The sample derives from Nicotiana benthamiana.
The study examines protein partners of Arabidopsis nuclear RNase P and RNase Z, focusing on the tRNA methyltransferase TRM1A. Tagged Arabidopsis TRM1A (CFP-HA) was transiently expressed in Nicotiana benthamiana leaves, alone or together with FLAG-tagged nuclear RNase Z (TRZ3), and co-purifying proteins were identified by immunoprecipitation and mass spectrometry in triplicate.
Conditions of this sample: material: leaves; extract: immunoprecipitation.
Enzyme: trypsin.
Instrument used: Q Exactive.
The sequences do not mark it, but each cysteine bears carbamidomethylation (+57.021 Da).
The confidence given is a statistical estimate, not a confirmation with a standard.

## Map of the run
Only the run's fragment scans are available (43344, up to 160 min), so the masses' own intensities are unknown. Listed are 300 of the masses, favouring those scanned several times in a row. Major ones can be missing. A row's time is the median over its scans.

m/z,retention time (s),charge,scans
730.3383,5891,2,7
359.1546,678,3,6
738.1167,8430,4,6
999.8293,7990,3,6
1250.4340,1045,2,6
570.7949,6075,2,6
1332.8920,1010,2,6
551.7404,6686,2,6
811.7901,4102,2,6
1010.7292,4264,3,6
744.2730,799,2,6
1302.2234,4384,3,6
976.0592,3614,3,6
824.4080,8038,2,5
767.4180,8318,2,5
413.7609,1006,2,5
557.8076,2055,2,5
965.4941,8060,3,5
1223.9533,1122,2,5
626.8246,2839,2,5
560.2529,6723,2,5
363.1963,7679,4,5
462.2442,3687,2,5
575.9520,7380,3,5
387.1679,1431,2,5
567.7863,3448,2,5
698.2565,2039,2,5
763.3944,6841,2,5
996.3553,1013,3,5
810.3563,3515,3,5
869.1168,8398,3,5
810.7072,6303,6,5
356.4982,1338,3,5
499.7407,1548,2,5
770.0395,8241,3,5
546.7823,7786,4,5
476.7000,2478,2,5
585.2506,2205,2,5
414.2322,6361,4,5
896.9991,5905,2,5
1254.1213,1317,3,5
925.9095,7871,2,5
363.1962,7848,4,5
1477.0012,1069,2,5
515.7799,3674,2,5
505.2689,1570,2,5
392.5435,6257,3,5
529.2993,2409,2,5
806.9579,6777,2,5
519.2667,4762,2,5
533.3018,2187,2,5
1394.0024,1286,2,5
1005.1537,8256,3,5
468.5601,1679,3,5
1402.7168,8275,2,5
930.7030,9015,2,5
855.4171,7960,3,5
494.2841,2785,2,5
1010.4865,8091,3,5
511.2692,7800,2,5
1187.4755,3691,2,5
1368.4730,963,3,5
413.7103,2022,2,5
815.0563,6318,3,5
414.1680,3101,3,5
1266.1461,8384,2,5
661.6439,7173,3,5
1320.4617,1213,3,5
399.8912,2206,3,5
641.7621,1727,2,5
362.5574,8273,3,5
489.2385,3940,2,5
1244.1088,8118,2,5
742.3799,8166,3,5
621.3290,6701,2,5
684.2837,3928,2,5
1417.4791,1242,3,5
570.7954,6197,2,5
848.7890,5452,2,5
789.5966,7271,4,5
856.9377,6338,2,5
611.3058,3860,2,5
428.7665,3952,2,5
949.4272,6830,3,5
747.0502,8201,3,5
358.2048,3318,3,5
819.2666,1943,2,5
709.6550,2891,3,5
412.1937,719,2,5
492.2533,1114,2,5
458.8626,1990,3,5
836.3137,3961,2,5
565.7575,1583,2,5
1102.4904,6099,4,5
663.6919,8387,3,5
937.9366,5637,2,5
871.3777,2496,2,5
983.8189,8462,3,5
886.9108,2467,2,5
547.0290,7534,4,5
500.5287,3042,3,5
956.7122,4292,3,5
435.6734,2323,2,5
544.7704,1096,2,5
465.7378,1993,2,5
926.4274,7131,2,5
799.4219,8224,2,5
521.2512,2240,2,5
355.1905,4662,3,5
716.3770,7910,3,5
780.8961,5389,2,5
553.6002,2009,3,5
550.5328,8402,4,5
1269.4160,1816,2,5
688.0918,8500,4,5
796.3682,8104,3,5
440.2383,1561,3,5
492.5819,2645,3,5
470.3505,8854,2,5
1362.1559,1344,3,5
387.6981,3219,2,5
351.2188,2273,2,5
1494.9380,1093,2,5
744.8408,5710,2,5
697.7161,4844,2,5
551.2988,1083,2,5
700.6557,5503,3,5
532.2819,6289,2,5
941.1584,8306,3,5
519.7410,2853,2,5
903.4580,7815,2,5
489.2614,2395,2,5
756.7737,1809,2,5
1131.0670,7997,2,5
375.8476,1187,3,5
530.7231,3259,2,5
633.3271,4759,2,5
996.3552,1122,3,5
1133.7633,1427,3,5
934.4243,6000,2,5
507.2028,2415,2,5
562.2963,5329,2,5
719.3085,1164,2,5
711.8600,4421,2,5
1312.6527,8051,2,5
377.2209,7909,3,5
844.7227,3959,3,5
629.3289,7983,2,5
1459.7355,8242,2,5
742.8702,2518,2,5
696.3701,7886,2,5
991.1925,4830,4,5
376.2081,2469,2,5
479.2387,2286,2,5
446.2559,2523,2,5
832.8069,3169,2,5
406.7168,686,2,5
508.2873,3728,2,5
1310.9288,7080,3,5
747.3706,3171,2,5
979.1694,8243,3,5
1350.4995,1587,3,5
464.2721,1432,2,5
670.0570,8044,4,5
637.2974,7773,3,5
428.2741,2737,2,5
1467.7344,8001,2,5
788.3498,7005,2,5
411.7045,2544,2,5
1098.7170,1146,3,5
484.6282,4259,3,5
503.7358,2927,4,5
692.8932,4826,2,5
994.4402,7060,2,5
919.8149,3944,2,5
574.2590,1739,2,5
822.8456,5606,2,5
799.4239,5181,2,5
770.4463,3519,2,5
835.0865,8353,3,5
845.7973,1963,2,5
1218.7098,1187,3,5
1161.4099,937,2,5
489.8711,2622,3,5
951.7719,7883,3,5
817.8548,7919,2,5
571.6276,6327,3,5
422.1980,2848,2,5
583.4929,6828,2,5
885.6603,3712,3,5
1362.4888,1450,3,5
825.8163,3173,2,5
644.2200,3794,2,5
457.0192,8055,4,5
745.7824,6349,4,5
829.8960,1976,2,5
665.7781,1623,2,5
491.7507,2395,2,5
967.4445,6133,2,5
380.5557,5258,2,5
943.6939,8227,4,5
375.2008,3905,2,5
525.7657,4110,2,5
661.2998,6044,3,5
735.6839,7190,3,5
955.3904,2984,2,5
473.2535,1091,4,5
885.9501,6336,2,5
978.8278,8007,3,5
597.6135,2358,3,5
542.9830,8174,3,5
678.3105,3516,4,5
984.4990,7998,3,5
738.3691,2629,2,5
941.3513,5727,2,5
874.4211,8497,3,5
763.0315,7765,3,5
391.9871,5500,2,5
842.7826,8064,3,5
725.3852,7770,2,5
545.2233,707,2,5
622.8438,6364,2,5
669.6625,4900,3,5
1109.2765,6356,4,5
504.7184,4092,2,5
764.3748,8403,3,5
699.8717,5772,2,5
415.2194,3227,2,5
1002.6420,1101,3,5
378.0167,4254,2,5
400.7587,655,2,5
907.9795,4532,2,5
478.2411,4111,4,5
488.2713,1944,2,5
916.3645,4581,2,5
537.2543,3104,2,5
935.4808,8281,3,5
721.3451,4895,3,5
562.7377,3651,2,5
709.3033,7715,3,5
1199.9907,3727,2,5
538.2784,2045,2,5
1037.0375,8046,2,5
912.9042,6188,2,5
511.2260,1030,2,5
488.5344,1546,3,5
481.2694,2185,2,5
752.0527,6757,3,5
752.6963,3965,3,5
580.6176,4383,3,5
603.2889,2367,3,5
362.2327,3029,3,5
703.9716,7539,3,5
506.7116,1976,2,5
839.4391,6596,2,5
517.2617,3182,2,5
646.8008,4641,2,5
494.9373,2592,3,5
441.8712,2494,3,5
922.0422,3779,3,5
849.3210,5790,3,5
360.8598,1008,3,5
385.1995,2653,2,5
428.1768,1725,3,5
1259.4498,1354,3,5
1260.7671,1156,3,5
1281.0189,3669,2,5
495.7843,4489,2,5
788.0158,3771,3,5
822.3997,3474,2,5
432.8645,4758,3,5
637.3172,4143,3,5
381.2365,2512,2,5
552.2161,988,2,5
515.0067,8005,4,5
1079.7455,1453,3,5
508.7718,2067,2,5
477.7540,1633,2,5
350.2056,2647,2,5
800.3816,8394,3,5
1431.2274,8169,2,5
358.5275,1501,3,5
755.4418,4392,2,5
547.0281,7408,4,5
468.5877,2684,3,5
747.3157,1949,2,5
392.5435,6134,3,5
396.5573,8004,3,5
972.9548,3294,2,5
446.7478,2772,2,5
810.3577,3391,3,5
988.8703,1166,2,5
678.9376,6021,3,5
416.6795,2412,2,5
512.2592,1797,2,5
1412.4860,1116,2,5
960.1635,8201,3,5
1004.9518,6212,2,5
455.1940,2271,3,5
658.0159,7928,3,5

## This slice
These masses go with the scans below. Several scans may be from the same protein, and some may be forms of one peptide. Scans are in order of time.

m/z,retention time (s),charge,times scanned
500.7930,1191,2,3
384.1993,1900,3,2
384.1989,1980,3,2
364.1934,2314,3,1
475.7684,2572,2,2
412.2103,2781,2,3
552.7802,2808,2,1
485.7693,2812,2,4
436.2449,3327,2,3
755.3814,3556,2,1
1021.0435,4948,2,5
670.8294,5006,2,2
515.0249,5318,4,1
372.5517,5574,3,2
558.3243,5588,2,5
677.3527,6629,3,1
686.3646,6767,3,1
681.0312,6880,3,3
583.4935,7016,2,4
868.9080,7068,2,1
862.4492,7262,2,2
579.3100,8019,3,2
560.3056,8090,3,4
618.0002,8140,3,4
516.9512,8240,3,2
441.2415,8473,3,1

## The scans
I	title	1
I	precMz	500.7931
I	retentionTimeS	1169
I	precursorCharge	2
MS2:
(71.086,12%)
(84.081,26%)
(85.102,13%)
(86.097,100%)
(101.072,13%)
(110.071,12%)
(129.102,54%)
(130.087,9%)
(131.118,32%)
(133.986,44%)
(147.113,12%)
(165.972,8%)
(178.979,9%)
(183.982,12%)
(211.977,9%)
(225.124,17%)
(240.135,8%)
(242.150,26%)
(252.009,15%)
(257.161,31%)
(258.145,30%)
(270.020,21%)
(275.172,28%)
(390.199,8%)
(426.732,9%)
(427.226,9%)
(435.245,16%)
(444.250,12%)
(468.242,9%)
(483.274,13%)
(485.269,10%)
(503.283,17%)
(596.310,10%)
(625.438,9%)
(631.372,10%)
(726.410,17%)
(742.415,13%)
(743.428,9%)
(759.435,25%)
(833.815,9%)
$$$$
Proposed peptide: LQQKLDQK
Conf.: almost certain
Could also be: none found
From: 50S ribosomal protein 5, chloroplastic (LOC107815096, A0A1S4C5E1, Nicotiana tabacum)
Marked peaks:
84.081 imm. K-NH3
86.097 imm. L/I
101.072 imm. Q
129.102 y1-H2O
130.087 y1-NH3
147.113 y1
225.124 b2-NH3
242.150 b2
257.161 y2-H2O
258.145 y2-NH3
275.172 y2
390.199 y3
435.245 y7-H2O^2
444.250 y7^2
485.269 y4-H2O
503.283 y4
631.372 y5
726.410 b6
742.415 y6-NH3
759.435 y6

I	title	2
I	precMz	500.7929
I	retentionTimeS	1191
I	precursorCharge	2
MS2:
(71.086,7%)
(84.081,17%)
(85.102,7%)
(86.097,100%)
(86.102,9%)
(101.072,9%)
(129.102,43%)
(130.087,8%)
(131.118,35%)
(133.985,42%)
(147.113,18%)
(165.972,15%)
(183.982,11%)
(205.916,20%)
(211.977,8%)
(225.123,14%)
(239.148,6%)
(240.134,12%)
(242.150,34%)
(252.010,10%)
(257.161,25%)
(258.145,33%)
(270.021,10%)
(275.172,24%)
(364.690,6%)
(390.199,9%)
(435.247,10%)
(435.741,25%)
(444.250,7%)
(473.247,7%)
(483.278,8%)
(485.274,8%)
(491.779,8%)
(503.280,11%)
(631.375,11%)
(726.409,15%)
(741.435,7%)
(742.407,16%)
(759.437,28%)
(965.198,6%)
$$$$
Same precursor as scan 1 and at about the same time. Recurring here: that scan's b6, y1, y2, y3, y4, y5, y6 and y7^2.
Proposed peptide: LQQKLDQK
Conf.: almost certain
Could also be: none found
From: 50S ribosomal protein 5, chloroplastic (LOC107815096, A0A1S4C5E1, Nicotiana tabacum)
Marked peaks:
84.081 imm. K-NH3
86.097 imm. L/I
101.072 imm. Q
129.102 y1-H2O
130.087 y1-NH3
147.113 y1
225.123 b2-NH3
242.150 b2
257.161 y2-H2O
258.145 y2-NH3
275.172 y2
390.199 y3
435.247 y7-H2O^2
435.741 y7-NH3^2
444.250 y7^2
485.274 y4-H2O
503.280 y4
631.375 y5
726.409 b6
741.435 y6-H2O
742.407 y6-NH3
759.437 y6

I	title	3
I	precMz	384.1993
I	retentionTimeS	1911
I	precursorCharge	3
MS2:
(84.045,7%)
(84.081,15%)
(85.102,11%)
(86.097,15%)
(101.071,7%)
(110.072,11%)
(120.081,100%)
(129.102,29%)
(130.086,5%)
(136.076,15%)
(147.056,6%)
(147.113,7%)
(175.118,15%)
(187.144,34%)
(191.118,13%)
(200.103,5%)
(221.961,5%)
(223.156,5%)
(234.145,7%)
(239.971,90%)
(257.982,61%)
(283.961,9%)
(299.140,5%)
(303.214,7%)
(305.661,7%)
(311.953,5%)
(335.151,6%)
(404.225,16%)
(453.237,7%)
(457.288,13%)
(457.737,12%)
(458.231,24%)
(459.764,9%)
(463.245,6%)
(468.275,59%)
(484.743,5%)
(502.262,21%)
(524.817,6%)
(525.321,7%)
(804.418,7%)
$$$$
Proposed peptide: FAQEDKEKR
Conf.: almost certain
Could also be: none found
From: Stromal 70 kDa heat shock-related protein, chloroplastic (LOC104225008, A0A1U7W8V2, Nicotiana sylvestris)
Marked peaks:
84.045 imm. E-H2O
84.081 imm. K-NH3
101.071 imm. Q
120.081 imm. F
175.118 y1
191.118 a2
303.214 y2
457.737 y7-H2O^2
458.231 y7-NH3^2
502.262 y8^2
804.418 y6

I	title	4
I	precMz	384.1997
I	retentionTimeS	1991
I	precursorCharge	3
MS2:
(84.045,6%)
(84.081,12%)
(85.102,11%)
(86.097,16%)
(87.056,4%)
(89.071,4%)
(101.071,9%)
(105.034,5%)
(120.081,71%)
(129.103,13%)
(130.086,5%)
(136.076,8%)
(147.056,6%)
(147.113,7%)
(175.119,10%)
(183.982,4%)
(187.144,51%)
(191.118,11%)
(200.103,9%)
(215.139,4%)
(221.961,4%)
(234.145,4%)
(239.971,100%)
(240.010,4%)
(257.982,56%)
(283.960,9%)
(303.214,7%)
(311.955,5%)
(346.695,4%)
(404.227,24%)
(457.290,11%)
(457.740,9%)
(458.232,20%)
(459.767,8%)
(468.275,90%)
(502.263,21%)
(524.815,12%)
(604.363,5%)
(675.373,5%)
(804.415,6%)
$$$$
The same precursor as scan 3. Shared peaks include scan 3's y1, y2, y6 and y8^2.
Proposed peptide: FAQEDKEKR
Conf.: almost certain
Could also be: none found
From: Stromal 70 kDa heat shock-related protein, chloroplastic (LOC104225008, A0A1U7W8V2, Nicotiana sylvestris)
Marked peaks:
84.045 imm. E-H2O
84.081 imm. K-NH3
101.071 imm. Q
120.081 imm. F
175.119 y1
191.118 a2
303.214 y2
457.740 y7-H2O^2
458.232 y7-NH3^2
502.263 y8^2
675.373 y5
804.415 y6

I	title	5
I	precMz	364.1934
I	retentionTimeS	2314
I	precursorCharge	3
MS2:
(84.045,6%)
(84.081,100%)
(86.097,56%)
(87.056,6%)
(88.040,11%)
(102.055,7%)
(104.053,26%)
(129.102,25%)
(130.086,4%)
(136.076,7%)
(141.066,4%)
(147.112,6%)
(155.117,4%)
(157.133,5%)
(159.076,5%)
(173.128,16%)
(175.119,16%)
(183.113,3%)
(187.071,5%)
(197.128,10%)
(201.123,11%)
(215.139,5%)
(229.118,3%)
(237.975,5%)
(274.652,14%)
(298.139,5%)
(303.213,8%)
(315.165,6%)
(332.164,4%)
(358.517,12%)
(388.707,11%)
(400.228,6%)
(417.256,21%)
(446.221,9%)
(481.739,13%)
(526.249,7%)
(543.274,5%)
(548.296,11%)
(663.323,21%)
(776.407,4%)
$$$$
Proposed peptide: KADIDMNKR
Conf.: almost certain
Could also be: none found
From: 40S ribosomal protein S18-like (LOC104232707, A0A1U7XCT8, Nicotiana sylvestris)
Marked peaks:
84.081 imm. K-NH3
86.097 imm. L/I
87.056 imm. N
88.040 imm. D
104.053 imm. M
159.076 int(AD-CO)
175.119 y1
183.113 b2-NH3
187.071 int(AD)
201.123 int(DI-CO)
229.118 int(DI)
274.652 y4^2
298.139 b3-NH3
303.213 y2
315.165 b3
332.164 y5^2
358.517 p-NH3^3
388.707 y6^2
400.228 y3-NH3
417.256 y3
446.221 y7^2
481.739 y8^2
526.249 b5-NH3
543.274 b5
548.296 y4
663.323 y5
776.407 y6

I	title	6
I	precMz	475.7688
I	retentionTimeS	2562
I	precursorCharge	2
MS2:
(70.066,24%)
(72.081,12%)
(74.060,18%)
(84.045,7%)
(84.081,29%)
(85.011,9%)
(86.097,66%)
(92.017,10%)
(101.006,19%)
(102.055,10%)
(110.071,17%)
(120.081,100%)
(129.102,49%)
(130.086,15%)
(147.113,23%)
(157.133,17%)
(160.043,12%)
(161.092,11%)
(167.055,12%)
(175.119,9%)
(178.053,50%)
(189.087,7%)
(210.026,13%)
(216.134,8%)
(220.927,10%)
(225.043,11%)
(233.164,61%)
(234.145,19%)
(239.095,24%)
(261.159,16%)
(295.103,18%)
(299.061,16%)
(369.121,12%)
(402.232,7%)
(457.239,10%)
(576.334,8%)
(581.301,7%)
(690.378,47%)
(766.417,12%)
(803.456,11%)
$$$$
Proposed peptide: FLNDKVSK
Conf.: almost certain
Could also be: none found
From: Stromal 70 kDa heat shock-related protein, chloroplastic (LOC104225008, A0A1U7W8V2, Nicotiana sylvestris)
Marked peaks:
72.081 imm. V
84.081 imm. K-NH3
86.097 imm. L/I
120.081 imm. F
129.102 y1-H2O
130.086 y1-NH3
147.113 y1
216.134 y2-H2O
233.164 a2
234.145 y2
261.159 b2
402.232 y7^2
457.239 int(NDKV)
576.334 y5
690.378 y6
803.456 y7

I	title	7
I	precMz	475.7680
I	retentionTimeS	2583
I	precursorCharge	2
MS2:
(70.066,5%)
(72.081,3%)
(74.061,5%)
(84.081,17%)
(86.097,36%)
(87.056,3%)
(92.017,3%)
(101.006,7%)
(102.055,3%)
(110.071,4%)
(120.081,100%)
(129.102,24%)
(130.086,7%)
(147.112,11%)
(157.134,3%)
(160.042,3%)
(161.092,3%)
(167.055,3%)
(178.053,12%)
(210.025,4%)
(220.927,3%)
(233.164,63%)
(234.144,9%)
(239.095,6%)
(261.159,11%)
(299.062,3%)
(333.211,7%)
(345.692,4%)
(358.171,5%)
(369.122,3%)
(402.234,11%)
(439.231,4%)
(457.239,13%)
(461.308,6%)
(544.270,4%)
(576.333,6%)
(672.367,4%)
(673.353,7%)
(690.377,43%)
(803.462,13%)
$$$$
Same precursor as scan 6 and at about the same time. Recurring here: that scan's b2, y1, y2, y5, y6, y7 and y7^2.
Proposed peptide: FLNDKVSK
Conf.: almost certain
Could also be: none found
From: Stromal 70 kDa heat shock-related protein, chloroplastic (LOC104225008, A0A1U7W8V2, Nicotiana sylvestris)
Marked peaks:
72.081 imm. V
84.081 imm. K-NH3
86.097 imm. L/I
87.056 imm. N
120.081 imm. F
129.102 y1-H2O
130.086 y1-NH3
147.112 y1
233.164 a2
234.144 y2
261.159 b2
333.211 y3
345.692 y6^2
358.171 b3-NH3
402.234 y7^2
457.239 int(NDKV)
461.308 y4
576.333 y5
672.367 y6-H2O
673.353 y6-NH3
690.377 y6
803.462 y7

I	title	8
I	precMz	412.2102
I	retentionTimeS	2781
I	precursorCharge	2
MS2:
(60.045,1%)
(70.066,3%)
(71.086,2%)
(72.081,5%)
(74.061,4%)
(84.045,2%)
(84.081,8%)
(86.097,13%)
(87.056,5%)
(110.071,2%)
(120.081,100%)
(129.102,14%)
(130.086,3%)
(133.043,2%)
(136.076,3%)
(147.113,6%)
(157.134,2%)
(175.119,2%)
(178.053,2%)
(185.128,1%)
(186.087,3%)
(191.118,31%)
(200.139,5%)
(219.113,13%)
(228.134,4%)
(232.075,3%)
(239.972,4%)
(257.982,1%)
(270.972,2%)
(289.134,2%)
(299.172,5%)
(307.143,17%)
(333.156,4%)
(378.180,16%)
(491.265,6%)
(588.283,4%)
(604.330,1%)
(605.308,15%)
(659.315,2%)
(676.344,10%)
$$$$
Proposed peptide: FANIACK
Conf.: almost certain
Could also be: none found
From: 40S ribosomal protein S18-like (LOC104232707, A0A1U7XCT8, Nicotiana sylvestris)
Marked peaks:
84.081 imm. K-NH3
86.097 imm. L/I
87.056 imm. N
120.081 imm. F
129.102 y1-H2O
130.086 y1-NH3
133.043 imm. C(cam)
147.113 y1
157.134 int(IA-CO)
185.128 int(IA)
186.087 int(AN)
191.118 a2
200.139 int(NI-CO)
219.113 b2
228.134 int(NI)
232.075 int(AC)
289.134 y2-H2O
299.172 int(ANI)
307.143 y2
333.156 b3
378.180 y3
491.265 y4
588.283 y5-NH3
605.308 y5
659.315 y6-NH3
676.344 y6

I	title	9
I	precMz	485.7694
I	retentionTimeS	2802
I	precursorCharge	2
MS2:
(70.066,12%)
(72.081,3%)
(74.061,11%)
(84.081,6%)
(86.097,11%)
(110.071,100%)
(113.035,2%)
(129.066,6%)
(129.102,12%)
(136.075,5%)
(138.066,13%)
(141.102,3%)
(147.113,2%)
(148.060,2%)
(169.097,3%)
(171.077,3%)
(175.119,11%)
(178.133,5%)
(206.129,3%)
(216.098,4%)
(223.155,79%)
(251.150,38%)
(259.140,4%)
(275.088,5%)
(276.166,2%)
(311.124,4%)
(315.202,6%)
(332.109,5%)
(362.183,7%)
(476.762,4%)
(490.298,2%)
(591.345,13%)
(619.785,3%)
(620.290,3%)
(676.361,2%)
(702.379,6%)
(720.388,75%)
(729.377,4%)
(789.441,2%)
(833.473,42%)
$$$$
Proposed peptide: HIETTITR
Conf.: more likely than not
Could also be: HIETTLTR (less likely)
Leucine and isoleucine cannot be told apart here.
From: Stromal 70 kDa heat shock-related protein, chloroplastic (LOC104225008, A0A1U7W8V2, Nicotiana sylvestris)
Marked peaks (top candidate):
74.061 imm. T
86.097 imm. L/I
110.071 imm. H
175.119 y1
223.155 a2
251.150 b2
259.140 y2-NH3
276.166 y2
362.183 b3-H2O
476.762 p-H2O^2
490.298 y4
591.345 y5
702.379 y6-H2O
720.388 y6
833.473 y7

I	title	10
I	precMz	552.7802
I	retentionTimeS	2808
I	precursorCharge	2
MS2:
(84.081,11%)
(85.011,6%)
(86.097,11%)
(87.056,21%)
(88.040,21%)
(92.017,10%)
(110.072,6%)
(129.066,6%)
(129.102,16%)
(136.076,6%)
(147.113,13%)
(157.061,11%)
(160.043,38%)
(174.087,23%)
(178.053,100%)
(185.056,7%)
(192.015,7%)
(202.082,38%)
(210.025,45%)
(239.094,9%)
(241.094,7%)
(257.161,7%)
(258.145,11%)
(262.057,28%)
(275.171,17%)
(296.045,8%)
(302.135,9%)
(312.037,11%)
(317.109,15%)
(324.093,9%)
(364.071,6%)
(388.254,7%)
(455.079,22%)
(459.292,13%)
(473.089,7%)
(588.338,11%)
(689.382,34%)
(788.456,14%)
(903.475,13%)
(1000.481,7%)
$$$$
Proposed peptide: NSDVTEAIQK
Conf.: almost certain
Could also be: none found
From: ERBB-3 BINDING PROTEIN 1 (LOC104237038, A0A1U7XEV9, Nicotiana sylvestris)
Marked peaks:
84.081 imm. K-NH3
86.097 imm. L/I
87.056 a1
88.040 imm. D
129.102 y1-H2O
147.113 y1
174.087 a2
185.056 b2-NH3
202.082 b2
257.161 y2-H2O
258.145 y2-NH3
275.171 y2
302.135 int(SDV)
317.109 b3
388.254 y3
459.292 y4
588.338 y5
689.382 y6
788.456 y7
903.475 y8

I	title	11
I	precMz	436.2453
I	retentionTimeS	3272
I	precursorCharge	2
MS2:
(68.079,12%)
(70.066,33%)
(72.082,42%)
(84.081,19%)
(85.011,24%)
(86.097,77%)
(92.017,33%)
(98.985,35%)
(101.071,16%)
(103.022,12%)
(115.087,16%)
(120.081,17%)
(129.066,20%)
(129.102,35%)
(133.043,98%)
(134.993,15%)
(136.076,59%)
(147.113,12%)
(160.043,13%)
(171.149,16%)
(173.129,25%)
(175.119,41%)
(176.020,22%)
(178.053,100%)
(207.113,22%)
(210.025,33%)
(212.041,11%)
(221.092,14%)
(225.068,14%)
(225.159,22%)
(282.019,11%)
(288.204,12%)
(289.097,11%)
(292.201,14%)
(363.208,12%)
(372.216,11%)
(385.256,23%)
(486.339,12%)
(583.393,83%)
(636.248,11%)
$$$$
Proposed peptide: GACPVVLR
Conf.: almost certain
Could also be: none found
From: Zinc finger BED domain-containing protein DAYSLEEPER-like (LOC104213756, A0A1U7V019, Nicotiana sylvestris)
Marked peaks:
70.066 imm. P
72.082 imm. V
86.097 imm. L/I
101.071 a2
129.066 b2
133.043 imm. C(cam)
175.119 y1
288.204 y2
289.097 b3
292.201 y5^2
372.216 y6^2
486.339 y4
583.393 y5

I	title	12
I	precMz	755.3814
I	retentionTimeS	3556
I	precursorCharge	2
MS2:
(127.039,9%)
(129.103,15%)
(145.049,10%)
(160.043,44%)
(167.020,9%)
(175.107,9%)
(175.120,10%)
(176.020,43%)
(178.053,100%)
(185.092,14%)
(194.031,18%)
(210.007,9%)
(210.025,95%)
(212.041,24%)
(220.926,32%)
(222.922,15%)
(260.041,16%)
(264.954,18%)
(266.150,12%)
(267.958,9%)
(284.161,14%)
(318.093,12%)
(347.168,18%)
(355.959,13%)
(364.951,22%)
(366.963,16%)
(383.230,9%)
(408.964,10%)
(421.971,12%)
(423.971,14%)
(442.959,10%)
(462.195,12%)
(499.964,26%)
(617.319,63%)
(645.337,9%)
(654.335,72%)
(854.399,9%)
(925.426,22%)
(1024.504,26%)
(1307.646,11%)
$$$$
Proposed peptide: TTPSVVAYTKN(deam)GDR
Conf.: almost certain
Could also be: none found
From: Stromal 70 kDa heat shock-related protein, chloroplastic (LOC104225008, A0A1U7W8V2, Nicotiana sylvestris)
Marked peaks:
175.107 a2
175.120 y1
185.092 b2-H2O
266.150 int(PSV-H2O)
284.161 int(PSV)
347.168 y3
383.230 int(PSVV)
462.195 y4
645.337 y12-H2O^2
654.335 y12^2
854.399 y7
925.426 y8
1024.504 y9
1307.646 y12

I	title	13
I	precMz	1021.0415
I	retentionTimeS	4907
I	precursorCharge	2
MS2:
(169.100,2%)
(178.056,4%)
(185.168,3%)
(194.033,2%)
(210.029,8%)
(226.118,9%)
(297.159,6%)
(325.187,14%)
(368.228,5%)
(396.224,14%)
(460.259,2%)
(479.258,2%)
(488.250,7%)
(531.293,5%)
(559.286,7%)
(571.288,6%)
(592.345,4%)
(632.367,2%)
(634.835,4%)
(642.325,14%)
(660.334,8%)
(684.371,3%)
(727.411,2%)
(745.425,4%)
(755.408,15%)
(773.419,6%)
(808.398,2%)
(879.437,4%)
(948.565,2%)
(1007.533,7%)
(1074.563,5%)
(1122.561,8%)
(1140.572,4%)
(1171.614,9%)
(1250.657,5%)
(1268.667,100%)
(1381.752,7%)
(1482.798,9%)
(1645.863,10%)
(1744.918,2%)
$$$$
Proposed peptide: APQVYTIPPPKEQMAKDK
Conf.: highly likely
Could also be: none found
Marked peaks:
226.118 int(PQ)
297.159 b3
325.187 int(PQV)
368.228 a4
396.224 b4
488.250 int(PQVY)
531.293 a5
559.286 b5
634.835 y11^2
642.325 b6-H2O
660.334 b6
745.425 a7
755.408 b7-H2O
773.419 b7
1074.563 y9
1171.614 y10
1250.657 y11-H2O
1268.667 y11
1381.752 y12
1482.798 y13
1645.863 y14
1744.918 y15

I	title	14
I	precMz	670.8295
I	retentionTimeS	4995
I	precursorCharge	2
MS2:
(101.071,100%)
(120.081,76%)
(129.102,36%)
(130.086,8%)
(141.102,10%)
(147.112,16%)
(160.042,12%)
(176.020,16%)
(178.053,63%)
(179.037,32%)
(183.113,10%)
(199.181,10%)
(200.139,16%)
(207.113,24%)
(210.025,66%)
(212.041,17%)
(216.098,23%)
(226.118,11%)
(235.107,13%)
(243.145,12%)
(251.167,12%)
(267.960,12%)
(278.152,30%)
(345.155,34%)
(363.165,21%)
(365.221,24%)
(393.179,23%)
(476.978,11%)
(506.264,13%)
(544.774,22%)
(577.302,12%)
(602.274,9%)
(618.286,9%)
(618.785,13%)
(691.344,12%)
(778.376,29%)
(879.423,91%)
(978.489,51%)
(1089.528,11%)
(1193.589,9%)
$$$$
Proposed peptide: FSQVTSNALDMK
Conf.: almost certain
Could also be: none found
From: 40S ribosomal protein S18-like (LOC104232707, A0A1U7XCT8, Nicotiana sylvestris)
Marked peaks:
101.071 imm. Q
120.081 imm. F
129.102 y1-H2O
130.086 y1-NH3
147.112 y1
207.113 a2
216.098 int(SQ)
235.107 b2
278.152 y2
345.155 b3-H2O
363.165 b3
393.179 y3
506.264 y4
544.774 y10-H2O^2
577.302 y5
691.344 y6
778.376 y7
879.423 y8
978.489 y9
1089.528 y10-NH3
1193.589 y11

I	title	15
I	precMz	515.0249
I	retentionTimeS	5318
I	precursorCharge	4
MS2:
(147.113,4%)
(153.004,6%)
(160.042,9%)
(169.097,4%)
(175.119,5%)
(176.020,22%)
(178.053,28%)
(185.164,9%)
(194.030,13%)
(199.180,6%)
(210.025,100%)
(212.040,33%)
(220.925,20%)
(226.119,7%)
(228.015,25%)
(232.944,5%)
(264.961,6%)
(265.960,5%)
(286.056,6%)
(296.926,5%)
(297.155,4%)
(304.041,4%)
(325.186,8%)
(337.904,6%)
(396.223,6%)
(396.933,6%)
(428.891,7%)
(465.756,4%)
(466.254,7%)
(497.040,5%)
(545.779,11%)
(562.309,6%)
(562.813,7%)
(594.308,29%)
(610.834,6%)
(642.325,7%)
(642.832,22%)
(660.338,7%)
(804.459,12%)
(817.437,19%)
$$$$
Proposed peptide: APQVYTIPPPKEQM(ox)AKDK
Conf.: about even
Could also be: none found
Marked peaks:
147.113 y1
169.097 b2
297.155 b3
325.186 int(PQV)
396.223 b4
428.891 y11^3
545.779 y9^2
562.309 y10-CH4SO^2
562.813 y10-CH4SO^2 iso1
594.308 y10^2
610.834 y11-CH4SO^2
642.325 b6-H2O
642.832 y11^2
660.338 b6

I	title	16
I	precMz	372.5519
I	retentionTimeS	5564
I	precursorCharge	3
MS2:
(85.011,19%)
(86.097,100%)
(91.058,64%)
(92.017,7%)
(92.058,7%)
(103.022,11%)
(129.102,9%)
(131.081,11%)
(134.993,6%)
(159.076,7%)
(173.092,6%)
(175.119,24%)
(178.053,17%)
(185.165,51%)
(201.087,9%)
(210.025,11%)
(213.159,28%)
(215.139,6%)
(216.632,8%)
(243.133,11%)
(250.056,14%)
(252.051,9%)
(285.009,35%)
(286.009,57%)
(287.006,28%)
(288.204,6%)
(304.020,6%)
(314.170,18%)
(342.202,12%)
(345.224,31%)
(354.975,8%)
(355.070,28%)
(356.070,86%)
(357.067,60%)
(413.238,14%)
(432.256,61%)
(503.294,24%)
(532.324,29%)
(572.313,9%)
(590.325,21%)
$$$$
Proposed peptide: VLEALSASGLR
Conf.: almost certain
Could also be: none found
Marked peaks:
86.097 imm. L/I
131.081 int(SA-CO)
159.076 int(SA)
173.092 int(EA-CO)
175.119 y1
185.165 a2
201.087 int(EA)
213.159 b2
215.139 int(LE-CO)
216.632 y4^2
243.133 int(LE)
288.204 y2
314.170 int(LEA)
342.202 b3
345.224 y3
413.238 b4
432.256 y4
503.294 y5
572.313 y6-H2O
590.325 y6

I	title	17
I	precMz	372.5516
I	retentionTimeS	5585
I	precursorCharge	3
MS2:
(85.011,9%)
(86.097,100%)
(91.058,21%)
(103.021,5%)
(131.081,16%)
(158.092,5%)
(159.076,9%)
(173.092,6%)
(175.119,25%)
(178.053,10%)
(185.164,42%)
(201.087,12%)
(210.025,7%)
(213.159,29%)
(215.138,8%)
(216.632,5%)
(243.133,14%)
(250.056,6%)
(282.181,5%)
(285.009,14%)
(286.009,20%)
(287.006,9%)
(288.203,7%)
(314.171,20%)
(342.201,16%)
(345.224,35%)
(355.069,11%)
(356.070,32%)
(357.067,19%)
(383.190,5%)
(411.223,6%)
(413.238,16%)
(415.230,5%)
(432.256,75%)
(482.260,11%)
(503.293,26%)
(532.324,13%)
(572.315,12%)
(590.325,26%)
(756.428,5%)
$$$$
The same precursor as scan 16 and at about the same time. Shared peaks include that scan's b4, y1, y2, y3, y4, y4^2, y5 and y6.
Proposed peptide: VLEALSASGLR
Conf.: almost certain
Could also be: none found
Marked peaks:
86.097 imm. L/I
131.081 int(SA-CO)
158.092 y1-NH3
159.076 int(SA)
173.092 int(EA-CO)
175.119 y1
185.164 a2
201.087 int(EA)
213.159 b2
215.138 int(LE-CO)
216.632 y4^2
243.133 int(LE)
288.203 y2
314.171 int(LEA)
342.201 b3
345.224 y3
413.238 b4
415.230 y4-NH3
432.256 y4
503.293 y5
572.315 y6-H2O
590.325 y6
756.428 y8-H2O

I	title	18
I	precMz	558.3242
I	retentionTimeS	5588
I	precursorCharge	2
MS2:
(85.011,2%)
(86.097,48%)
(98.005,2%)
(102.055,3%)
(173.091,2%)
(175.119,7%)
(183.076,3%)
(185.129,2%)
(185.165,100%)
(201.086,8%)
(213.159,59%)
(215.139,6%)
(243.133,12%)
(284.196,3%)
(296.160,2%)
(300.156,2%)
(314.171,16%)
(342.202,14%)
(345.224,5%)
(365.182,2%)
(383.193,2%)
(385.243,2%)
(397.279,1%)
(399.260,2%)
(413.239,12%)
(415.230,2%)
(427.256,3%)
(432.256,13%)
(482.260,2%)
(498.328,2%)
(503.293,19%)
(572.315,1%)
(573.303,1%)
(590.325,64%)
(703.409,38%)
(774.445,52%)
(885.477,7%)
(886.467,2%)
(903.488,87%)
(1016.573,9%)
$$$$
Same neutral mass as scan 16, in a different charge state and at about the same time. Recurring here: that scan's b2, b3, b4, y1, y3, y4, y5 and y6.
Proposed peptide: VLEALSASGLR
Conf.: almost certain
Could also be: none found
Marked peaks:
86.097 imm. L/I
102.055 imm. E
173.091 int(EA-CO)
175.119 y1
183.076 int(EA-H2O)
185.129 int(AL)
185.165 a2
201.086 int(EA)
213.159 b2
215.139 int(LE-CO)
243.133 int(LE)
296.160 int(LEA-H2O)
314.171 int(LEA)
342.202 b3
345.224 y3
385.243 a4
413.239 b4
415.230 y4-NH3
427.256 int(LEAL)
432.256 y4
503.293 y5
572.315 y6-H2O
573.303 y6-NH3
590.325 y6
703.409 y7
774.445 y8
885.477 y9-H2O
886.467 y9-NH3
903.488 y9
1016.573 y10

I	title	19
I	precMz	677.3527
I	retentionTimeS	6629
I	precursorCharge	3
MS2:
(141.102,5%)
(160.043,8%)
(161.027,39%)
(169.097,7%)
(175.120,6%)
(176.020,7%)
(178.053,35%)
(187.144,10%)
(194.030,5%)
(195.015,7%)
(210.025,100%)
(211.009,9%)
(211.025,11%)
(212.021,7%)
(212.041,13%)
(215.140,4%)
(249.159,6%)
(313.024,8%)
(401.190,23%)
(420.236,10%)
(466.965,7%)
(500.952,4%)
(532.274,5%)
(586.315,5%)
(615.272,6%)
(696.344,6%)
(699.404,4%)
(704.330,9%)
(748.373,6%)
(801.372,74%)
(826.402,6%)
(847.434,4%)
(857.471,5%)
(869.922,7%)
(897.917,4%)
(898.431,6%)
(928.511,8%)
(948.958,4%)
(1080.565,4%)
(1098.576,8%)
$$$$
Proposed peptide: KQDITITGASTLPGDEVER
Conf.: highly likely
Could also be: none found
From: Stromal 70 kDa heat shock-related protein, chloroplastic (LOC104225008, A0A1U7W8V2, Nicotiana sylvestris)
Marked peaks:
175.120 y1
401.190 y7^2
420.236 b8-H2O^2
532.274 y4
586.315 b5
699.404 b6
704.330 y6
801.372 y7
857.471 b8
928.511 b9
1098.576 b11-H2O

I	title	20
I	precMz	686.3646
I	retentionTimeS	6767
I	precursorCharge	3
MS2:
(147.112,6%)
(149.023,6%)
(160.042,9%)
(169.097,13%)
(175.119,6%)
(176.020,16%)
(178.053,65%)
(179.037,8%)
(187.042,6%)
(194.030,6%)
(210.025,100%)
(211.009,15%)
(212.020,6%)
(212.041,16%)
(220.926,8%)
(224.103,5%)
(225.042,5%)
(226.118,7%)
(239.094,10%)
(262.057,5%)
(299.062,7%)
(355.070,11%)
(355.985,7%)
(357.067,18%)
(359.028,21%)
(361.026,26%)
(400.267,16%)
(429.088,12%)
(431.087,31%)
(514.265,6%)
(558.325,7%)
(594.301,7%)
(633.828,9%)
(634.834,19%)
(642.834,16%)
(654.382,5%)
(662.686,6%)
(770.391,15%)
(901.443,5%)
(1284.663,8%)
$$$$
Proposed peptide: APQVYTIPPPKEQM(ox)AKDK
Conf.: less likely
Could also be: none found
Marked peaks:
147.112 y1
169.097 b2
594.301 y10^2
633.828 y11-H2O^2
642.834 y11^2
662.686 y17^3
1284.663 y11

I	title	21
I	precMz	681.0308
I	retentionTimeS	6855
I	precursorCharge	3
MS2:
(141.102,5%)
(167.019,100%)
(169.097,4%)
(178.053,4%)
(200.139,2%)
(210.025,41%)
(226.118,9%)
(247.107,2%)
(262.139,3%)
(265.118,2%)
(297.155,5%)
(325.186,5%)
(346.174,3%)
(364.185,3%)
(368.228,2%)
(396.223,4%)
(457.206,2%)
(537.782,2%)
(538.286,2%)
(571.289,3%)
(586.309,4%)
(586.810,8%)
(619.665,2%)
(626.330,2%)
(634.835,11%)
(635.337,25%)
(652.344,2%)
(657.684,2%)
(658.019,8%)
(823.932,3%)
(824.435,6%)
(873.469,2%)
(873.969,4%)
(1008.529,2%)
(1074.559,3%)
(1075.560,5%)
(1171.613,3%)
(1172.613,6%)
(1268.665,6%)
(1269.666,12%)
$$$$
Same neutral mass as scan 13, at another charge, but 32 min later. Shared peaks include that scan's b3, b4, y9, y10, y11 and y11^2.
Proposed peptide: APQVYTIPPPKEQMAKDK
Conf.: highly likely
Could also be: none found
Marked peaks:
141.102 a2
169.097 b2
262.139 y2
297.155 b3
368.228 a4
396.223 b4
537.782 y9^2
538.286 y9^2 iso1
586.309 y10^2
634.835 y11^2
1074.559 y9
1171.613 y10
1268.665 y11

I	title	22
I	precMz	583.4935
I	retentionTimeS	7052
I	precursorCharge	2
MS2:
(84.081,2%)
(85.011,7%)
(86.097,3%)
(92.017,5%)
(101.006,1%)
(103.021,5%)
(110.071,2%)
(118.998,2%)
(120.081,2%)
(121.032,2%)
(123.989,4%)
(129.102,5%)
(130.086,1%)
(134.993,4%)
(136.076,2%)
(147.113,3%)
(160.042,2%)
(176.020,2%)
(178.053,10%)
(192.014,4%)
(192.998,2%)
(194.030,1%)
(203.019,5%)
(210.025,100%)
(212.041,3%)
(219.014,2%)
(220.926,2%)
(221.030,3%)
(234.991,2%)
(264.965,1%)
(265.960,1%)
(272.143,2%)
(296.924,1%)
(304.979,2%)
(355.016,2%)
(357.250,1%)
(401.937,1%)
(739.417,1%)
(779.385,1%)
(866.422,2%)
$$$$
Proposed peptide: none found

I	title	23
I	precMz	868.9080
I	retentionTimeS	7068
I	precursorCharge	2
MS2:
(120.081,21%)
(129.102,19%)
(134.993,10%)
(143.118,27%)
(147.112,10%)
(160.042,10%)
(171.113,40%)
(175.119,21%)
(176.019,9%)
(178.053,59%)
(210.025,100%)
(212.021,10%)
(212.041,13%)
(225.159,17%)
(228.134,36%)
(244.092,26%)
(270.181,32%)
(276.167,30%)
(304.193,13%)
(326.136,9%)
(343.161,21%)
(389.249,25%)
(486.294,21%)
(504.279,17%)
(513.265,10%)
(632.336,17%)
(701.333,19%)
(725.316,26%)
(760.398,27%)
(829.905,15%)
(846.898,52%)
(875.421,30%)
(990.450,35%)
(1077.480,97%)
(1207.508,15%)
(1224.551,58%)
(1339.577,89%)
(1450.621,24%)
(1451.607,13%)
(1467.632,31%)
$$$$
Proposed peptide: GLVQDFSDDQQDITR
Conf.: almost certain
Could also be: none found
From: Ribulose bisphosphate carboxylase/oxygenase activase 1, chloroplastic (Q40460, Nicotiana tabacum)
Marked peaks:
120.081 imm. F
143.118 a2
171.113 b2
175.119 y1
228.134 int(VQ)
244.092 int(QD)
270.181 b3
276.167 y2
343.161 int(VQD)
389.249 y3
504.279 y4
513.265 b5
632.336 y5
725.316 y12-H2O^2
760.398 y6
875.421 y7
990.450 y8
1077.480 y9
1224.551 y10
1339.577 y11
1450.621 y12-NH3
1467.632 y12

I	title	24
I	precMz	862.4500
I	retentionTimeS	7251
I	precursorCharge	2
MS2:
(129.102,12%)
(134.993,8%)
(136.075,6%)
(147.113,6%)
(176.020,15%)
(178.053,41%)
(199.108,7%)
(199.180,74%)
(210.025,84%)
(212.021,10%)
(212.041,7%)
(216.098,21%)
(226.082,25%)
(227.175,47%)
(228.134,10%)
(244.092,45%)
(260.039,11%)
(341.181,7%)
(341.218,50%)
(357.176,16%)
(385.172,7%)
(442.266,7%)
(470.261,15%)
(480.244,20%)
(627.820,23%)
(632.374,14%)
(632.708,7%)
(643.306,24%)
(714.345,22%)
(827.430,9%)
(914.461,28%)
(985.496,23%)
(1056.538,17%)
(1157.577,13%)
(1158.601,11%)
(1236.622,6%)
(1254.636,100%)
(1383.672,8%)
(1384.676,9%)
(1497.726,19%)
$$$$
Proposed peptide: IINEPTAASLAYGFEK
Conf.: almost certain
Could also be: none found
From: Stromal 70 kDa heat shock-related protein, chloroplastic (LOC104225008, A0A1U7W8V2, Nicotiana sylvestris)
Marked peaks:
129.102 y1-H2O
136.075 imm. Y
147.113 y1
199.108 int(PT)
199.180 a2
216.098 int(NE-CO)
226.082 int(NE-H2O)
227.175 b2
228.134 int(IN)
244.092 int(NE)
341.181 int(PTAA)
341.218 b3
357.176 int(INE)
442.266 a4
470.261 b4
480.244 y4
627.820 y12^2
643.306 y5
714.345 y6
827.430 y7
914.461 y8
985.496 y9
1056.538 y10
1157.577 y11
1236.622 y12-H2O
1254.636 y12
1383.672 y13
1384.676 y13 iso1
1497.726 y14

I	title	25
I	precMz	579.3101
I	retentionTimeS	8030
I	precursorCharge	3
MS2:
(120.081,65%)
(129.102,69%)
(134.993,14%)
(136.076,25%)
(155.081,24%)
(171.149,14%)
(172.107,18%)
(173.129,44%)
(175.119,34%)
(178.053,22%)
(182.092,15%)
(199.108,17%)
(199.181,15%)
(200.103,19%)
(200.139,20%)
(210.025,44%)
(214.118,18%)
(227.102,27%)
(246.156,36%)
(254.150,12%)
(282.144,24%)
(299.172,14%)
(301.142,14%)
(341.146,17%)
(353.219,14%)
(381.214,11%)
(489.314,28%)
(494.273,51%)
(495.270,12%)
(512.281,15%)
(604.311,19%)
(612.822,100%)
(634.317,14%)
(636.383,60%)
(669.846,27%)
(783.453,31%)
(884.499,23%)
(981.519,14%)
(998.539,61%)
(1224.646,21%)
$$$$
Proposed peptide: QAVVNPENTFFSVKR
Conf.: almost certain
Could also be: none found
From: Stromal 70 kDa heat shock-related protein, chloroplastic (LOC104225008, A0A1U7W8V2, Nicotiana sylvestris)
Marked peaks:
120.081 imm. F
172.107 a2
175.119 y1
182.092 b2-H2O
199.108 int(PE-CO)
200.103 b2
214.118 int(VN)
227.102 int(PE)
282.144 b3-NH3
299.172 b3
341.146 int(NPE)
381.214 b4-NH3
489.314 y4
494.273 b5-H2O
512.281 b5
604.311 y10-NH3^2
612.822 y10^2
636.383 y5
669.846 y11^2
783.453 y6
884.499 y7
981.519 y8-NH3
998.539 y8
1224.646 y10

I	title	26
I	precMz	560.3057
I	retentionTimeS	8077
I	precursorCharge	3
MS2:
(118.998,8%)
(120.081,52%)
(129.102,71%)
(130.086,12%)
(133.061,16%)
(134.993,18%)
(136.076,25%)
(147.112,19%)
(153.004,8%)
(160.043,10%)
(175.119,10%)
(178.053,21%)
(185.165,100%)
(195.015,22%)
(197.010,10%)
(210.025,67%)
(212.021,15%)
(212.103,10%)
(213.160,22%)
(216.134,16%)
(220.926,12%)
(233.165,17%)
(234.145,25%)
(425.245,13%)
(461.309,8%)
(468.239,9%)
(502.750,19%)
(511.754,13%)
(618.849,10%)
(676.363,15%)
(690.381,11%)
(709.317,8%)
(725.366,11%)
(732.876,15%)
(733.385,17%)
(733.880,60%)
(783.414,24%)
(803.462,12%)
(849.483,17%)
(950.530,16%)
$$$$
Against scan 6, the neutral mass is about 728.37 Da heavier. Shared peaks include that scan's y1, y2, y6 and y7.
Proposed peptide: LVDDASKFLNDKVSK
Conf.: almost certain
Could also be: none found
From: Stromal 70 kDa heat shock-related protein, chloroplastic (LOC104225008, A0A1U7W8V2, Nicotiana sylvestris)
Marked peaks:
120.081 imm. F
129.102 y1-H2O
130.086 y1-NH3
147.112 y1
185.165 a2
213.160 b2
216.134 y2-H2O
234.145 y2
461.309 y4
618.849 y11^2
676.363 y12^2
690.381 y6
725.366 y13-NH3^2
733.880 y13^2
783.414 y14^2
803.462 y7
950.530 y8

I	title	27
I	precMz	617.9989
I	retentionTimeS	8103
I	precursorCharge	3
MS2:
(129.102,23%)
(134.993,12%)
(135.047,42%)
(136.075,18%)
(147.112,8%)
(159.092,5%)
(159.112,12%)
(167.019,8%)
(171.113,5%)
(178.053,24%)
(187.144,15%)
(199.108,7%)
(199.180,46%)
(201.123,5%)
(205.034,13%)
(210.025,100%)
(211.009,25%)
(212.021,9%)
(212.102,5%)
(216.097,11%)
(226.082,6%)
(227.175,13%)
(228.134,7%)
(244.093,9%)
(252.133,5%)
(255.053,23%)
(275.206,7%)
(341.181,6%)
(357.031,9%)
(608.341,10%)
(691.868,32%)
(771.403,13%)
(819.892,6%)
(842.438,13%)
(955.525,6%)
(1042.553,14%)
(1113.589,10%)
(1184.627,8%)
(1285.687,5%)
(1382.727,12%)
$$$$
Relative to scan 24, this peptide measures about 128.09 Da heavier. Shared peaks include that scan's b2 and y1. Moved by the same mass: scan 24's y4 to 608.341 (y5 here), y5 to 771.403 (y6 here), y6 to 842.438 (y7 here), y7 to 955.525 (y8 here), y8 to 1042.553 (y9 here).
Proposed peptide: IINEPTAASLAYGFEKK
Conf.: almost certain
Could also be: none found
From: Stromal 70 kDa heat shock-related protein, chloroplastic (LOC104225008, A0A1U7W8V2, Nicotiana sylvestris)
Marked peaks:
129.102 y1-H2O
136.075 imm. Y
147.112 y1
199.180 a2
227.175 b2
275.206 y2
341.181 int(PTAA)
608.341 y5
691.868 y13^2
771.403 y6
842.438 y7
955.525 y8
1042.553 y9
1113.589 y10
1184.627 y11
1285.687 y12
1382.727 y13

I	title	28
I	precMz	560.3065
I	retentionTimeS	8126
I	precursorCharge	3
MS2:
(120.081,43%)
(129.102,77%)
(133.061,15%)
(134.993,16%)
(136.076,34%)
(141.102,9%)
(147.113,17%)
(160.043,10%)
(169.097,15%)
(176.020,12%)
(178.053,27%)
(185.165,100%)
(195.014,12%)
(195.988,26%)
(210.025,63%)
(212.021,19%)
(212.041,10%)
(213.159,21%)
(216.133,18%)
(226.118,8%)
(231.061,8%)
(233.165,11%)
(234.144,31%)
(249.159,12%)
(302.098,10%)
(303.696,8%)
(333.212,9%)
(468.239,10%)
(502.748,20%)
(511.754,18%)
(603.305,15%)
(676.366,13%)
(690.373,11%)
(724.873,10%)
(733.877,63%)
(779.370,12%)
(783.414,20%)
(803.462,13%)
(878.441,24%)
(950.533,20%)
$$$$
The same precursor as scan 26. Shared peaks include scan 26's y1, y2, y6, y7, y8, y12^2, y13^2 and y14^2.
Proposed peptide: LVDDASKFLNDKVSK
Conf.: almost certain
Could also be: none found
From: Stromal 70 kDa heat shock-related protein, chloroplastic (LOC104225008, A0A1U7W8V2, Nicotiana sylvestris)
Marked peaks:
120.081 imm. F
129.102 y1-H2O
147.113 y1
185.165 a2
213.159 b2
216.133 y2-H2O
231.061 int(DD)
234.144 y2
302.098 int(DDA)
333.212 y3
676.366 y12^2
690.373 y6
724.873 y13-H2O^2
733.877 y13^2
783.414 y14^2
803.462 y7
950.533 y8

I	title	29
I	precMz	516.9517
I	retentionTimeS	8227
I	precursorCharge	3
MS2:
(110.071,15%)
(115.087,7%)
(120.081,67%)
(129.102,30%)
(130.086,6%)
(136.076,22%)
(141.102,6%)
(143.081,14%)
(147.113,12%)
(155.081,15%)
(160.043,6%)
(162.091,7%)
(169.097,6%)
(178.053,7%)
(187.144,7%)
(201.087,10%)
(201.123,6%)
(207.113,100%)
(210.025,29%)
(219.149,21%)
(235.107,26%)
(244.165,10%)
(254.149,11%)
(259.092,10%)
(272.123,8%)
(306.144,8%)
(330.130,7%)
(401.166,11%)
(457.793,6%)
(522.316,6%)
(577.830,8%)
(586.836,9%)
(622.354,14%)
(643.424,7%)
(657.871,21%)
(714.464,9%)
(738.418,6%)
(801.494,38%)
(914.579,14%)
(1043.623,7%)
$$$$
Proposed peptide: SFAAEEISAQVLRK
Conf.: almost certain
Could also be: none found
From: Stromal 70 kDa heat shock-related protein, chloroplastic (LOC104225008, A0A1U7W8V2, Nicotiana sylvestris)
Marked peaks:
115.087 int(AA-CO)
120.081 imm. F
129.102 y1-H2O
130.086 y1-NH3
143.081 int(AA)
147.113 y1
201.087 int(AE)
201.123 int(IS)
207.113 a2
235.107 b2
259.092 int(EE)
272.123 int(AAE)
306.144 b3
330.130 int(AEE)
401.166 int(AAEE)
457.793 y8^2
522.316 y9^2
577.830 y10-H2O^2
586.836 y10^2
622.354 y11^2
643.424 y5
657.871 y12^2
714.464 y6
801.494 y7
914.579 y8
1043.623 y9

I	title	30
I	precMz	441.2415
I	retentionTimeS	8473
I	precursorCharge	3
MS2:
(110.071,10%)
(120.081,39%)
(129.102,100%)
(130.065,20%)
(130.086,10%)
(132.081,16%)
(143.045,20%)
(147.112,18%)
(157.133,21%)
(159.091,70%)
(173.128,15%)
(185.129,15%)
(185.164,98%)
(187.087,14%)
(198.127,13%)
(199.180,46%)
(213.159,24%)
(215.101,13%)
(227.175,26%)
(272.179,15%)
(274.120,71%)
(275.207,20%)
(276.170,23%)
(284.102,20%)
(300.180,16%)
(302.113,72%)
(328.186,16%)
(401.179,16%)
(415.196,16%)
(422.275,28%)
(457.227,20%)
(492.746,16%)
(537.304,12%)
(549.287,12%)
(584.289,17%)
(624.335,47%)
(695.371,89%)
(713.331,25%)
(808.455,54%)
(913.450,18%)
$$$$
Proposed peptide: IVDWLASDFKK
Conf.: almost certain
Could also be: none found
From: Stromal 70 kDa heat shock-related protein, chloroplastic (LOC104225008, A0A1U7W8V2, Nicotiana sylvestris)
Marked peaks:
120.081 imm. F
129.102 y1-H2O
130.086 y1-NH3
147.112 y1
157.133 int(LA-CO)
159.091 imm. W
185.129 int(LA)
185.164 a2
213.159 b2
215.101 int(VD)
274.120 int(DW-CO)
275.207 y2
276.170 int(FK)
302.113 int(DW)
328.186 b3
401.179 int(VDW)
415.196 int(DWL)
422.275 y3
537.304 y4
624.335 y5
695.371 y6
808.455 y7

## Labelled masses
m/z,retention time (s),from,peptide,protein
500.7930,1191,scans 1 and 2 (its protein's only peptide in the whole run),LQQKLDQK,"50S ribosomal protein 5, chloroplastic (A0A1S4C5E1) (rests on one peptide)"
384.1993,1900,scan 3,FAQEDKEKR,"Stromal 70 kDa heat shock-related protein, chloroplastic (A0A1U7W8V2)"
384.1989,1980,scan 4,FAQEDKEKR,"Stromal 70 kDa heat shock-related protein, chloroplastic (A0A1U7W8V2)"
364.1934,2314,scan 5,KADIDMNKR,40S ribosomal protein S18-like (A0A1U7XCT8)
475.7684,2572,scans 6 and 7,FLNDKVSK,"Stromal 70 kDa heat shock-related protein, chloroplastic (A0A1U7W8V2)"
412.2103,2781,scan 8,FANIACK,40S ribosomal protein S18-like (A0A1U7XCT8)
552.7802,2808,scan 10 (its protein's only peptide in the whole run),NSDVTEAIQK,ERBB-3 BINDING PROTEIN 1 (A0A1U7XEV9) (rests on one peptide)
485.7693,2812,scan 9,HIETTITR (I or L uncertain),"Stromal 70 kDa heat shock-related protein, chloroplastic (A0A1U7W8V2)"
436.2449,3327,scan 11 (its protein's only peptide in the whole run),GACPVVLR,Zinc finger BED domain-containing protein DAYSLEEPER-like (A0A1U7V019) (rests on one peptide)
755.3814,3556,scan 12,TTPSVVAYTKN(deam)GDR,"Stromal 70 kDa heat shock-related protein, chloroplastic (A0A1U7W8V2)"
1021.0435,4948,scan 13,APQVYTIPPPKEQMAKDK,-
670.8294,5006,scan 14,FSQVTSNALDMK,40S ribosomal protein S18-like (A0A1U7XCT8)
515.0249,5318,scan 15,APQVYTIPPPKEQM(ox)AKDK (only a guess),-
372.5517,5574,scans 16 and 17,VLEALSASGLR,-
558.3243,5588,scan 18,VLEALSASGLR,-
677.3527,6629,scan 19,KQDITITGASTLPGDEVER,"Stromal 70 kDa heat shock-related protein, chloroplastic (A0A1U7W8V2)"
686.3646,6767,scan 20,APQVYTIPPPKEQM(ox)AKDK (only a guess),-
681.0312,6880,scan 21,APQVYTIPPPKEQMAKDK,-
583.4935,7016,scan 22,unknown,-
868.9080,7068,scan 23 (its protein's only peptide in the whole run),GLVQDFSDDQQDITR,"Ribulose bisphosphate carboxylase/oxygenase activase 1, chloroplastic (Q40460) (rests on one peptide)"
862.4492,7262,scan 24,IINEPTAASLAYGFEK,"Stromal 70 kDa heat shock-related protein, chloroplastic (A0A1U7W8V2)"
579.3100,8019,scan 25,QAVVNPENTFFSVKR,"Stromal 70 kDa heat shock-related protein, chloroplastic (A0A1U7W8V2)"
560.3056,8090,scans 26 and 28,LVDDASKFLNDKVSK,"Stromal 70 kDa heat shock-related protein, chloroplastic (A0A1U7W8V2)"
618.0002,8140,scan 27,IINEPTAASLAYGFEKK,"Stromal 70 kDa heat shock-related protein, chloroplastic (A0A1U7W8V2)"
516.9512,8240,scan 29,SFAAEEISAQVLRK,"Stromal 70 kDa heat shock-related protein, chloroplastic (A0A1U7W8V2)"
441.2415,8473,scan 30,IVDWLASDFKK,"Stromal 70 kDa heat shock-related protein, chloroplastic (A0A1U7W8V2)"

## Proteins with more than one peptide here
- Scans 3, 4, 6, 7, 9, 12, 19, 24, 25, 26, 27, 28, 29 and 30: 11 peptides of Stromal 70 kDa heat shock-related protein, chloroplastic (LOC104225008, A0A1U7W8V2, Nicotiana sylvestris). These scans cover residues 100-113, 122-136, 174-202, 233-249, 296-306, 355-362, 556-574 and 582-590 of its 706 residues.
- Scans 5, 8 and 14: 3 peptides of 40S ribosomal protein S18-like (LOC104232707, A0A1U7XCT8, Nicotiana sylvestris). These scans cover residues 40-55 and 95-106 of its 152 residues.